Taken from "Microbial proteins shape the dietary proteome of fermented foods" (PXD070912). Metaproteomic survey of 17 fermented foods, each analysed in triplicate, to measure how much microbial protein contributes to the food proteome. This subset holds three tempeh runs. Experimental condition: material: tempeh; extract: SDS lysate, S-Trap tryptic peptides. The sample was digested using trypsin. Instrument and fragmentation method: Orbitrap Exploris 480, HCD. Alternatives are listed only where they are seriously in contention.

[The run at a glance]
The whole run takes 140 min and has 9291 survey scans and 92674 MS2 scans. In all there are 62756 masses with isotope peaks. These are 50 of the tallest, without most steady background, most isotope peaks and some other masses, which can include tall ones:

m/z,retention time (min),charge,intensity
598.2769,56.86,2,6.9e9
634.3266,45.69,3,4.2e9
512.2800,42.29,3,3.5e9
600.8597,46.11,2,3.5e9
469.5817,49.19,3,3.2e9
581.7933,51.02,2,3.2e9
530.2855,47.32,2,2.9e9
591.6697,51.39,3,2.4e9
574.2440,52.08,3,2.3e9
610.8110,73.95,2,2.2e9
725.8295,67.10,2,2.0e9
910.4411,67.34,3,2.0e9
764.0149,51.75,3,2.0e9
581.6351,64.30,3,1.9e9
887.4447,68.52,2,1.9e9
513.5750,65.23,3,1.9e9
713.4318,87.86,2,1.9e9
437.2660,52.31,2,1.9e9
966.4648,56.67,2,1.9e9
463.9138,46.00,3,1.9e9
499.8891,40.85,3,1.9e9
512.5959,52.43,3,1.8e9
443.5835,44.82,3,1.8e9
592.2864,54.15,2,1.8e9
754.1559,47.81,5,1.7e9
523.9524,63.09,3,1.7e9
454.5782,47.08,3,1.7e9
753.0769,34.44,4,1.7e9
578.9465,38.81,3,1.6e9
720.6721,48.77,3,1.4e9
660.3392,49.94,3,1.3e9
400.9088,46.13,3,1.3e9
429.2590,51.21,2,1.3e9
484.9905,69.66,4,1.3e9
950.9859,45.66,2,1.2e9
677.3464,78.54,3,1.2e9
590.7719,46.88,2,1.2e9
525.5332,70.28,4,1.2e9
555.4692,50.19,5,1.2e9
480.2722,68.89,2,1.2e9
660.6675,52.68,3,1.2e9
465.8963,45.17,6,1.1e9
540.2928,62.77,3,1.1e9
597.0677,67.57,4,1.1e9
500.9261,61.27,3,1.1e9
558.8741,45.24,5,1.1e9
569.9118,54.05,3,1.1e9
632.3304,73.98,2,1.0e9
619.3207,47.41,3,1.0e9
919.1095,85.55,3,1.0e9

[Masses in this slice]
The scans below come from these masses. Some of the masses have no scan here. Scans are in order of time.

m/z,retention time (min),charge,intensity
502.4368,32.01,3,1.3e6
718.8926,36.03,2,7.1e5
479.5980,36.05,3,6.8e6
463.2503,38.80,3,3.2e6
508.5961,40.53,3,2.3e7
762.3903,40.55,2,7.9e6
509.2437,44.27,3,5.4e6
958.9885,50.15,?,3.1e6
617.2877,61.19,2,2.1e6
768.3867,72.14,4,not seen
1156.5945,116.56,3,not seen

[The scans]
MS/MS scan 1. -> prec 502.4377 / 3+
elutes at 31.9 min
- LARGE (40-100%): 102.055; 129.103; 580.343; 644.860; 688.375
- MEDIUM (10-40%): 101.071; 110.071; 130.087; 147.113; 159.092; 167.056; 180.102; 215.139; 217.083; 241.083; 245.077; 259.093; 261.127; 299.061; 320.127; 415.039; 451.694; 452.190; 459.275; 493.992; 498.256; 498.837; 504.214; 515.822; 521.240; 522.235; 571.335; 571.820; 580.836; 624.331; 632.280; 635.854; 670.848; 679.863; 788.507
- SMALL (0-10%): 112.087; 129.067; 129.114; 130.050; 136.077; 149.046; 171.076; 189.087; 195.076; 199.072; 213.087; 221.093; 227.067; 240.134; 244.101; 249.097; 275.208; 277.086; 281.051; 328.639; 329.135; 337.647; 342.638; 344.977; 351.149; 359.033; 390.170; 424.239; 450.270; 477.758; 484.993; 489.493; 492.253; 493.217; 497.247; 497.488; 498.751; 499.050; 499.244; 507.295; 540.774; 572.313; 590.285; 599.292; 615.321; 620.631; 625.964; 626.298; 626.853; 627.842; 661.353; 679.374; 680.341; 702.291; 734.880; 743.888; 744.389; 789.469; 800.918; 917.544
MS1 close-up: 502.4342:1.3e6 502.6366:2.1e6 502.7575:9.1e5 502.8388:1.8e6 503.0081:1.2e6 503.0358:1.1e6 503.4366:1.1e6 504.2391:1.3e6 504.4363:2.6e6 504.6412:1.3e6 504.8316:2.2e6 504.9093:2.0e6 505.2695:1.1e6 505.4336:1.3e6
Ion assignments: no assignments
Peptide: no confident match

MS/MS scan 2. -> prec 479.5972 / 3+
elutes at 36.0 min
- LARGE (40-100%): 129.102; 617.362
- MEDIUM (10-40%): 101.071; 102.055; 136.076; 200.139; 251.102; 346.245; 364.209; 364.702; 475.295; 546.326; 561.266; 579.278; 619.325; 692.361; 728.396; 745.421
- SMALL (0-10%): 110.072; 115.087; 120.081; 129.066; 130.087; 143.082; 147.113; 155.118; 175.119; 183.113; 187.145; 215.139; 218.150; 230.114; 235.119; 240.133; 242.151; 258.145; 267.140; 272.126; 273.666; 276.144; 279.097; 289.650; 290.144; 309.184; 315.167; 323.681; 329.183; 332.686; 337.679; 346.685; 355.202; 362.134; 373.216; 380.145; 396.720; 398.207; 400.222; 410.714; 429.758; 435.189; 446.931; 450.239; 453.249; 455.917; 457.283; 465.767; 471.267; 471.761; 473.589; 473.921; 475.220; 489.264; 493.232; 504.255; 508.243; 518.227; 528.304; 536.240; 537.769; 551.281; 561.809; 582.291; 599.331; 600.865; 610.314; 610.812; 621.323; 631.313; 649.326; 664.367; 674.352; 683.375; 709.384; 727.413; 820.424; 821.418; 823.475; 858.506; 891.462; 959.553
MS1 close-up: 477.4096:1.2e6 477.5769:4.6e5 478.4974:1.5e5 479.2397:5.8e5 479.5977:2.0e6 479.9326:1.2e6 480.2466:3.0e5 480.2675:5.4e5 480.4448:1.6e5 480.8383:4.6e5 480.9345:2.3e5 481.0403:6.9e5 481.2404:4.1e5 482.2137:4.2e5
Ion assignments: 147.113 (y1) | 218.150 (y2) | 346.245 (y3) | 546.326 (y5) | 273.666 (y5++) | 617.362 (y6) | 309.184 (y6++) | 745.421 (y7) | 373.216 (y7++) | 858.506 (y8) | 429.758 (y8++) | 959.553 (y9) | 561.809 (y10++) | 619.325 (y11++) | 683.375 (y12++) | 455.917 (y12+++) | 200.139 (b2) | 315.167 (b3) | 579.278 (b5) | 290.144 (b5++) | 692.361 (b6) | 346.685 (b6++) | 820.424 (b7) | 410.714 (b7++) | 891.462 (b8) | 610.314 (b11++) | 129.102 (y1-H2O) | 130.087 (y1-NH3) | 727.413 (y7-H2O) | 728.396 (y7-NH3) | 364.209 (y7-H2O++) | 364.702 (y7-NH3++) | 471.761 (y9-NH3++) | 610.812 (y11-NH3++) | 183.113 (b2-NH3) | 561.266 (b5-H2O) | 674.352 (b6-H2O) | 337.679 (b6-H2O++) | 551.281 (a5) | 664.367 (a6) | 473.589 (p-H2O+++) | 473.921 (p-NH3+++) | 115.087 (internal-AA-CO) | 143.082 (internal-AA) | 187.145 (internal-TL-CO) | 215.139 (internal-TL) | 240.133 (internal-EK-H2O) | 242.151 (internal-LQ) | 251.102 (internal-DY-CO) | 258.145 (internal-EK) | 272.126 (internal-AAE) | 279.097 (internal-DY) | 329.183 (internal-AEK) | 362.134 (internal-DYT-H2O) | 380.145 (internal-DYT) | 400.222 (internal-AAEK) | 493.232 (internal-DYTL) | 508.243 (internal-KDYT) | 101.071 (Imm-Q) | 102.055 (Imm-E) | 136.076 (Imm-Y)
Peptide: AKDYTLQAAEKAK [99%]

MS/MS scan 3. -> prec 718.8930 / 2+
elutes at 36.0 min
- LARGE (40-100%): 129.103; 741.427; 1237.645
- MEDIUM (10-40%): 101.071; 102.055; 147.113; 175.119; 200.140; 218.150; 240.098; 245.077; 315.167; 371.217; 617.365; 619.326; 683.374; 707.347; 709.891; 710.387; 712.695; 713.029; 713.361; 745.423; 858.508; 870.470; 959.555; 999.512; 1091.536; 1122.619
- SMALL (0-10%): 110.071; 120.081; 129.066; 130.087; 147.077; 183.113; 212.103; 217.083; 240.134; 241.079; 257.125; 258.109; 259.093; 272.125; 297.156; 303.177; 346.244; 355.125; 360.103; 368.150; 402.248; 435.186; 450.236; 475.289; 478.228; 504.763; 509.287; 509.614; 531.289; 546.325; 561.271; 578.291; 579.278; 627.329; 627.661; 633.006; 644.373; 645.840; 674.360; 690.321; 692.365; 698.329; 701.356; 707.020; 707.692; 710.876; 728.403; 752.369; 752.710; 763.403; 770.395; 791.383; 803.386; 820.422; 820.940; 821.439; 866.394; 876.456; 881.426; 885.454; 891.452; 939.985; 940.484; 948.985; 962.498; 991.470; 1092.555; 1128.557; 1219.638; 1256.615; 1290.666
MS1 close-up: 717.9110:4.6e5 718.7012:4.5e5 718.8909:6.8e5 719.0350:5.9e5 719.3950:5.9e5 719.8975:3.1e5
The same neutral mass as scan 2, at another charge and at about the same time. Recurring here: scan 2's y3, y5, y6, y7, y8, y9, y11++ and y12++.
Ion assignments: 147.113 (y1) | 218.150 (y2) | 346.244 (y3) | 475.289 (y4) | 546.325 (y5) | 617.365 (y6) | 745.423 (y7) | 858.508 (y8) | 959.555 (y9) | 1122.619 (y10) | 1237.645 (y11) | 619.326 (y11++) | 683.374 (y12++) | 200.140 (b2) | 315.167 (b3) | 478.228 (b4) | 579.278 (b5) | 692.365 (b6) | 820.422 (b7) | 891.452 (b8) | 962.498 (b9) | 1091.536 (b10) | 1219.638 (b11) | 1290.666 (b12) | 645.840 (b12++) | 129.103 (y1-H2O) | 130.087 (y1-NH3) | 728.403 (y7-NH3) | 183.113 (b2-NH3) | 297.156 (b3-H2O) | 561.271 (b5-H2O) | 674.360 (b6-H2O) | 803.386 (b7-NH3) | 450.236 (a4) | 709.891 (p-H2O++) | 710.387 (p-NH3++) | 272.125 (internal-AAE) | 101.071 (Imm-Q) | 102.055 (Imm-E)
Peptide: AKDYTLQAAEKAK [99%]
Further peaks fit a co-eluting peptide: EQQQKQKQEEEPLEVQR/3 at m/z 718.70, with 175.119 (y1) | 258.109 (b2) | 303.177 (y2) | 402.248 (y3) | 531.289 (y4) | 644.373 (y5) | 741.427 (y6) | 870.470 (y7) | 999.512 (y8) | 1128.557 (y9) | 1256.615 (y10)

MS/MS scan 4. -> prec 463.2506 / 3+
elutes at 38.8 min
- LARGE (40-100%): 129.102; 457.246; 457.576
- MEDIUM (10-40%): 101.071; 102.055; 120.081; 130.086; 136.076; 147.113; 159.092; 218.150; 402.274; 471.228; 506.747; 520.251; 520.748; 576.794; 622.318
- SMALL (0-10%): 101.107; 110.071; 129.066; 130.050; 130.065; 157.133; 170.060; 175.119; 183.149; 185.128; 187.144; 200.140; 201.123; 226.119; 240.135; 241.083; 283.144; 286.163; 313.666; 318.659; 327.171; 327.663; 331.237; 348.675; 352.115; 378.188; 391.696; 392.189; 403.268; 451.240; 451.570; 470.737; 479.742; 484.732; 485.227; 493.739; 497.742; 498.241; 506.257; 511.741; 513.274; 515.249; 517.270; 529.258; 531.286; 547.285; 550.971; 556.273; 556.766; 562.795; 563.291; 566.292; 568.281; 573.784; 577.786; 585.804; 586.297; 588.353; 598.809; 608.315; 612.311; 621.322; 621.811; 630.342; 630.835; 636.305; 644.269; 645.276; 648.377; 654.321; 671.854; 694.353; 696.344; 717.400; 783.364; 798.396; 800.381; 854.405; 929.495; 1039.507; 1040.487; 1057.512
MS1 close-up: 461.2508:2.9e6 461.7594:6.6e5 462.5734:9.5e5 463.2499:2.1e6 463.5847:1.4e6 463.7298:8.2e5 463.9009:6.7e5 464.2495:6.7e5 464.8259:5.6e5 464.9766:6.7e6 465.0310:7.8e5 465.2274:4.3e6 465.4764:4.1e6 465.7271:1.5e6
Ion assignments: 147.113 (y1) | 218.150 (y2) | 331.237 (y3) | 402.274 (y4) | 588.353 (y5) | 717.400 (y6) | 566.292 (y9++) | 630.342 (y10++) | 800.381 (b6) | 493.739 (b7++) | 1057.512 (b8) | 529.258 (b8++) | 585.804 (b9++) | 621.322 (b10++) | 129.102 (y1-H2O) | 130.086 (y1-NH3) | 200.140 (y2-H2O) | 201.123 (y2-NH3) | 286.163 (y5-NH3++) | 240.135 (b2-NH3) | 120.081 (b2-H2O++) | 654.321 (b5-NH3) | 327.171 (b5-H2O++) | 327.663 (b5-NH3++) | 783.364 (b6-NH3) | 391.696 (b6-H2O++) | 392.189 (b6-NH3++) | 484.732 (b7-H2O++) | 485.227 (b7-NH3++) | 1039.507 (b8-H2O) | 1040.487 (b8-NH3) | 520.251 (b8-H2O++) | 520.748 (b8-NH3++) | 576.794 (b9-H2O++) | 612.311 (b10-H2O++) | 101.071 (a1) | 457.246 (p-H2O+++) | 457.576 (p-NH3+++) | 157.133 (internal-AL-CO) | 185.128 (internal-AL) | 101.107 (Imm-K) | 102.055 (Imm-E) | 159.092 (Imm-W)
Peptide: QKREEEWALAK [99%]

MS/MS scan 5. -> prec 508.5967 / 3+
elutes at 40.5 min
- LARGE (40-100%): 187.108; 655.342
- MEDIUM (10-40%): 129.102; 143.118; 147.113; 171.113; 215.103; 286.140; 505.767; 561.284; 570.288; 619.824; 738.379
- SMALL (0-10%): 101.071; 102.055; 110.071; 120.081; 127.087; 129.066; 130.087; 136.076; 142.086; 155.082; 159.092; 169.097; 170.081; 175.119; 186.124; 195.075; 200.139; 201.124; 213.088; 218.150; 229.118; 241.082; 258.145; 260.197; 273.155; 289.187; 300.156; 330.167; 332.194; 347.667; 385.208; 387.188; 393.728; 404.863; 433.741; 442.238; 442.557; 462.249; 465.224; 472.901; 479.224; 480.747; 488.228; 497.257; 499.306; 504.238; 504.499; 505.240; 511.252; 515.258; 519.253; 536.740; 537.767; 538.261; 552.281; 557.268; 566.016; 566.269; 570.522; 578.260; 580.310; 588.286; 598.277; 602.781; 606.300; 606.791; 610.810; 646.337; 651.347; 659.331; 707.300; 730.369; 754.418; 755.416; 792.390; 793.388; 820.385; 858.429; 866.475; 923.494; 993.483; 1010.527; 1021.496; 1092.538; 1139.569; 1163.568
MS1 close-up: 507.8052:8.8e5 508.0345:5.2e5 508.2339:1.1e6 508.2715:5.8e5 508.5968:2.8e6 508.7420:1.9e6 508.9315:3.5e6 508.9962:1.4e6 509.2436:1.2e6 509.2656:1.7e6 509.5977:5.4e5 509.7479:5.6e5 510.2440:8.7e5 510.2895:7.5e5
Ion assignments: 147.113 (y1) | 218.150 (y2) | 289.187 (y3) | 580.310 (y6) | 651.347 (y7) | 738.379 (y8) | 866.475 (y9) | 433.741 (y9++) | 923.494 (y10) | 462.249 (y10++) | 1010.527 (y11) | 505.767 (y11++) | 1139.569 (y12) | 570.288 (y12++) | 619.824 (y13++) | 655.342 (y14++) | 215.103 (b2) | 286.140 (b3) | 385.208 (b4) | 129.102 (y1-H2O) | 130.087 (y1-NH3) | 200.139 (y2-H2O) | 201.124 (y2-NH3) | 497.257 (y11-NH3++) | 561.284 (y12-H2O++) | 646.337 (y14-H2O++) | 187.108 (a2) | 258.145 (a3) | 101.071 (internal-AG-CO) | 129.066 (internal-AG) | 143.118 (internal-VA-CO) | 171.113 (internal-VA) | 186.124 (internal-GK) | 229.118 (internal-VE) | 273.155 (internal-SGK) | 300.156 (internal-AVE) | 387.188 (internal-AVES) | 102.055 (Imm-E) | 136.076 (Imm-Y)
Peptide: DVAVESGKSAAGYAAK [99%]

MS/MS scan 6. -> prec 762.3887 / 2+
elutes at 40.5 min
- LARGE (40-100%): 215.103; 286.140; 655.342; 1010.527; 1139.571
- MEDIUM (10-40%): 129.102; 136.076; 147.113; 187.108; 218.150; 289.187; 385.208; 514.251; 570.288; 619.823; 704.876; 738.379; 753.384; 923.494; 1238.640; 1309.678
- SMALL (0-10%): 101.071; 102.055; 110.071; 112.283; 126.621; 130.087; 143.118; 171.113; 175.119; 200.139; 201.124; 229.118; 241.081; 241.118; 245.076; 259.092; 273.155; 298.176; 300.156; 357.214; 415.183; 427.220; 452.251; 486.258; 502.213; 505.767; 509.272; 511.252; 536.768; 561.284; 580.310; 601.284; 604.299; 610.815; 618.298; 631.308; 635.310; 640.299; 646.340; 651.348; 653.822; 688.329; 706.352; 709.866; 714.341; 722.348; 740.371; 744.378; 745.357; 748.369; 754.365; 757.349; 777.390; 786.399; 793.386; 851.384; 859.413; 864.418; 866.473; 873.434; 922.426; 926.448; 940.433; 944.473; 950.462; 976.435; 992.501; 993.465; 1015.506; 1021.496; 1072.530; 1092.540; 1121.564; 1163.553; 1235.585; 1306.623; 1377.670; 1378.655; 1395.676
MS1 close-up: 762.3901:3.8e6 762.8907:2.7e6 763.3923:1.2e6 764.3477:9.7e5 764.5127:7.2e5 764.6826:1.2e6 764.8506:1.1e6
The same neutral mass as scan 5, in a different charge state and at about the same time. Shared peaks include scan 5's y9, y10, y11, y11++, y12, y12++, y13++ and y14++.
Ion assignments: 147.113 (y1) | 218.150 (y2) | 289.187 (y3) | 452.251 (y4) | 509.272 (y5) | 580.310 (y6) | 651.348 (y7) | 738.379 (y8) | 866.473 (y9) | 923.494 (y10) | 1010.527 (y11) | 505.767 (y11++) | 1139.571 (y12) | 570.288 (y12++) | 1238.640 (y13) | 619.823 (y13++) | 1309.678 (y14) | 655.342 (y14++) | 704.876 (y15++) | 215.103 (b2) | 286.140 (b3) | 385.208 (b4) | 514.251 (b5) | 601.284 (b6) | 786.399 (b8) | 873.434 (b9) | 944.473 (b10) | 1015.506 (b11) | 1072.530 (b12) | 536.768 (b12++) | 1235.585 (b13) | 618.298 (b13++) | 1306.623 (b14) | 653.822 (b14++) | 1377.670 (b15) | 129.102 (y1-H2O) | 130.087 (y1-NH3) | 200.139 (y2-H2O) | 201.124 (y2-NH3) | 1121.564 (y12-H2O) | 561.284 (y12-H2O++) | 610.815 (y13-H2O++) | 646.340 (y14-H2O++) | 640.299 (b7-H2O) | 187.108 (a2) | 357.214 (a4) | 486.258 (a5) | 753.384 (p-H2O++) | 143.118 (internal-VA-CO) | 171.113 (internal-VA) | 229.118 (internal-VE) | 273.155 (internal-SGK) | 300.156 (internal-AVE) | 102.055 (Imm-E) | 136.076 (Imm-Y)
Peptide: DVAVESGKSAAGYAAK [99%]

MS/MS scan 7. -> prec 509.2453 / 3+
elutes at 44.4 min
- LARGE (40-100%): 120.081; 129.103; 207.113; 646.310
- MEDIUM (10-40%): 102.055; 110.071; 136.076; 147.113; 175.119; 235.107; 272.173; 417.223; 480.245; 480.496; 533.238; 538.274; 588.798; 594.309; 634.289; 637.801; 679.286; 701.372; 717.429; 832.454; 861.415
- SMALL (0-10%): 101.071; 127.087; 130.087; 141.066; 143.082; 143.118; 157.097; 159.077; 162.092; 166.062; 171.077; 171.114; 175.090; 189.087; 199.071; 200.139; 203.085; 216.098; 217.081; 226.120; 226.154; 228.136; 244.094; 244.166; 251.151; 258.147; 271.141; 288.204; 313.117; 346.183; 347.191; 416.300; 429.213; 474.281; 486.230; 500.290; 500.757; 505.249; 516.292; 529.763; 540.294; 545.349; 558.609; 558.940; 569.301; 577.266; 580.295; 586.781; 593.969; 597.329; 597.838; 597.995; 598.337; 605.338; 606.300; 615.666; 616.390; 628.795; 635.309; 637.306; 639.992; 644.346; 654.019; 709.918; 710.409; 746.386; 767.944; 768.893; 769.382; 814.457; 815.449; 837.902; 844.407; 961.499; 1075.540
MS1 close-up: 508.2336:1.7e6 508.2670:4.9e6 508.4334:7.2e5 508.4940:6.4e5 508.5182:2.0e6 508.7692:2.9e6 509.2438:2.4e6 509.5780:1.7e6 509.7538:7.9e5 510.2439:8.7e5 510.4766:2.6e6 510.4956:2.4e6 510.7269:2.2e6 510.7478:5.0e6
Ion assignments: 175.119 (y1) | 288.204 (y2) | 416.300 (y3) | 545.349 (y4) | 832.454 (y7) | 1075.540 (y9) | 538.274 (y9++) | 646.310 (y11++) | 235.107 (b2) | 200.139 (y3-NH3++) | 529.763 (y9-NH3++) | 637.306 (y11-H2O++) | 637.801 (y11-NH3++) | 207.113 (a2) | 102.055 (Imm-E) | 120.081 (Imm-F)
Peptide: SFSEENGETEKLR [98%]

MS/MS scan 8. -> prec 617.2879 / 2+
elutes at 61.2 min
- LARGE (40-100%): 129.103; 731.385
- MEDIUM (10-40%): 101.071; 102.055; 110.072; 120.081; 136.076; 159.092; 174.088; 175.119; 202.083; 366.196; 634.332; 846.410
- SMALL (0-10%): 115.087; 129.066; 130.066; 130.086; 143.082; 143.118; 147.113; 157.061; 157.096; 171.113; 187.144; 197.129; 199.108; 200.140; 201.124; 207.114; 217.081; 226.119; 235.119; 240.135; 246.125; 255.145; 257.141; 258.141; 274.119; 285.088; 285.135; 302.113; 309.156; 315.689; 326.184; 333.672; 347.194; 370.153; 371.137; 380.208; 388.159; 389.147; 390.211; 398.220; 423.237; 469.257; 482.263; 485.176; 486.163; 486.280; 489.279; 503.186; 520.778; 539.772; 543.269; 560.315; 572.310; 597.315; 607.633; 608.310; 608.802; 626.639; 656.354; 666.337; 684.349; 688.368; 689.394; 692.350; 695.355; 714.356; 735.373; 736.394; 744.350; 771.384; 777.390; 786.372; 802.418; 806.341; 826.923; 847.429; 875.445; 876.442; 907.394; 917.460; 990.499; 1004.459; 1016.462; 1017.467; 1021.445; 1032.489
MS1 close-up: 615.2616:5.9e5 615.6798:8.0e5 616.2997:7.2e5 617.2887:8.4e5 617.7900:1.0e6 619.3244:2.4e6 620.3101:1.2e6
Ion assignments: 326.184 (y3) | 423.237 (y4) | 634.332 (y6) | 731.385 (y7) | 366.196 (y7++) | 846.410 (y8) | 1032.489 (y9) | 202.083 (b2) | 388.159 (b3) | 503.186 (b4) | 171.113 (y2-H2O) | 309.156 (y6-NH3++) | 714.356 (y7-NH3) | 370.153 (b3-H2O) | 371.137 (b3-NH3) | 485.176 (b4-H2O) | 486.163 (b4-NH3) | 174.088 (a2) | 389.147 (internal-SWD) | 543.269 (internal-PPNPH) | 656.354 (internal-PPNPHI) | 110.072 (Imm-H) | 159.092 (Imm-W)
Peptide: NSWDPPNPHIG [99%]

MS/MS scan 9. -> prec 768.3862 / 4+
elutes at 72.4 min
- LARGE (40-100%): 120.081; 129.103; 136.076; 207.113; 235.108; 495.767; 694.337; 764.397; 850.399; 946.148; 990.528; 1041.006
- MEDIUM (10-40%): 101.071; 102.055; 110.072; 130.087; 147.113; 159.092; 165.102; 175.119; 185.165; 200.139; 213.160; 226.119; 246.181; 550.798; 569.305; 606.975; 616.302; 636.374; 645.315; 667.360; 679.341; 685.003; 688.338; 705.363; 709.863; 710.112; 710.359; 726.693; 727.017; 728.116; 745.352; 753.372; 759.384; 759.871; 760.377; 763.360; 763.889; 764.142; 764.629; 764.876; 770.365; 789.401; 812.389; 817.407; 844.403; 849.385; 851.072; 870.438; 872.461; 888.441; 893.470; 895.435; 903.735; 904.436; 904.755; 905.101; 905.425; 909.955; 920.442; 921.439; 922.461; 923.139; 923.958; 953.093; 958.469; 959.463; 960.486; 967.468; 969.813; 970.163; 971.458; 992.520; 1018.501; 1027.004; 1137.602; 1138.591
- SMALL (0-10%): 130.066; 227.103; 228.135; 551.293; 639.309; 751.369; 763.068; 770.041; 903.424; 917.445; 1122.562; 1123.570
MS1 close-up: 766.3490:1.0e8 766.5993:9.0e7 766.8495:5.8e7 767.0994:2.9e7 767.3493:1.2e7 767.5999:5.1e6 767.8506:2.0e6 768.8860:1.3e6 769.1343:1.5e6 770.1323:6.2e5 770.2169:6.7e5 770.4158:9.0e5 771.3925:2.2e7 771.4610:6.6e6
Ion assignments: 147.113 (y1) | 246.181 (y2) | 636.374 (y5) | 893.470 (y7) | 990.528 (y8) | 495.767 (y8++) | 1137.602 (y9) | 569.305 (y9++) | 789.401 (y19+++) | 870.438 (y21+++) | 922.461 (y23+++) | 946.148 (y24+++) | 709.863 (y24++++) | 969.813 (y25+++) | 235.108 (b2) | 705.363 (b7) | 679.341 (b12++) | 909.955 (b16++) | 606.975 (b16+++) | 967.468 (b17++) | 645.315 (b17+++) | 1041.006 (b18++) | 694.337 (b18+++) | 726.693 (b19+++) | 812.389 (b21+++) | 850.399 (b22+++) | 904.755 (b23+++) | 129.103 (y1-H2O) | 130.087 (y1-NH3) | 917.445 (y15-NH3++) | 688.338 (b7-NH3) | 958.469 (b17-H2O++) | 207.113 (a2) | 763.889 (p-H2O++++) | 185.165 (internal-IV-CO) | 213.160 (internal-IV) | 227.103 (internal-PE) | 228.135 (internal-AGV) | 745.352 (internal-PEQNYI) | 101.071 (Imm-Q) | 102.055 (Imm-E) | 110.072 (Imm-H) | 120.081 (Imm-F) | 136.076 (Imm-Y) | 710.112 (y24++++ 13C) | 710.359 (y24++++ 13C2) | 764.142 (p-H2O++++ 13C) | 764.397 (p-H2O++++ 13C2)
Peptide: YAAGVKDMLDRHFKGEDFPEQNYIVK [99%]

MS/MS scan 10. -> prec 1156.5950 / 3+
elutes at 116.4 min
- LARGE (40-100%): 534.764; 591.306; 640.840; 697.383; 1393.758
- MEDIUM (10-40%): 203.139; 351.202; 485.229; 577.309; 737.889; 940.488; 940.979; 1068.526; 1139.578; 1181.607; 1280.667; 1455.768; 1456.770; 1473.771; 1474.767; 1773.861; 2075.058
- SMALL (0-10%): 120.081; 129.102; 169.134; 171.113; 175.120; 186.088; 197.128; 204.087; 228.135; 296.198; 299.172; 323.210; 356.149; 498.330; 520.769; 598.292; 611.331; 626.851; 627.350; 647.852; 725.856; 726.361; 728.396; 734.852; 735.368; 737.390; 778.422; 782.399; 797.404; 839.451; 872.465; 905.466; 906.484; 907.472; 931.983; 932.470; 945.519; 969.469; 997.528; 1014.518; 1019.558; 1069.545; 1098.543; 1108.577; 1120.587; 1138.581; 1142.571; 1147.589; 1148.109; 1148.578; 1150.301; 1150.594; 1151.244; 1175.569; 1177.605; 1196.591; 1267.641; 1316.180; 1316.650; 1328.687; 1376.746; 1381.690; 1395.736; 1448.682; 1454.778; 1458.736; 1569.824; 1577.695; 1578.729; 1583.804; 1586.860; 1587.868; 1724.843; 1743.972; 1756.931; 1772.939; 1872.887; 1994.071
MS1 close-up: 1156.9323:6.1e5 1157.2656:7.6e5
Ion assignments: 175.120 (y1) | 778.422 (y6) | 906.484 (y7) | 1019.558 (y8) | 1473.771 (y12) | 737.390 (y12++) | 1586.860 (y13) | 1772.939 (y15) | 1068.526 (b10) | 1139.578 (b11) | 1196.591 (b12) | 1267.641 (b13) | 1381.690 (b14) | 734.852 (b15++) | 905.466 (b18++) | 940.979 (b19++) | 997.528 (b20++) | 1455.768 (y12-H2O) | 1456.770 (y12-NH3) | 728.396 (y12-H2O++) | 1569.824 (y13-NH3) | 725.856 (b15-H2O++) | 726.361 (b15-NH3++) | 782.399 (b16-H2O++) | 931.983 (b19-H2O++) | 932.470 (b19-NH3++) | 1150.594 (p-NH3+++) | 299.172 (internal-NLA) | 356.149 (internal-PEE) | 120.081 (Imm-F) | 737.889 (y12++ 13C) | 1474.767 (y12 13C) | 1587.868 (y13 13C)
Peptide: TNDRPSIGNLAGANSLLN[Deamidated]ALPEEVIQQTFNLR at M+1 [90%]

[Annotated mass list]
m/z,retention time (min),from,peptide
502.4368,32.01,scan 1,no label
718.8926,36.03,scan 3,AKDYTLQAAEKAK
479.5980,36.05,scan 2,AKDYTLQAAEKAK
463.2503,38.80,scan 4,QKREEEWALAK
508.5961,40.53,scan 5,DVAVESGKSAAGYAAK
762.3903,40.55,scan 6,DVAVESGKSAAGYAAK
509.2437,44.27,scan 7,SFSEENGETEKLR
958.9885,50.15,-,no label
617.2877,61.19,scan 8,NSWDPPNPHIG
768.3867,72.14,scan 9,YAAGVKDMLDRHFKGEDFPEQNYIVK
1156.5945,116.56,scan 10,TNDRPSIGNLAGANSLLN[Deamidated]ALPEEVIQQTFNLR at M+1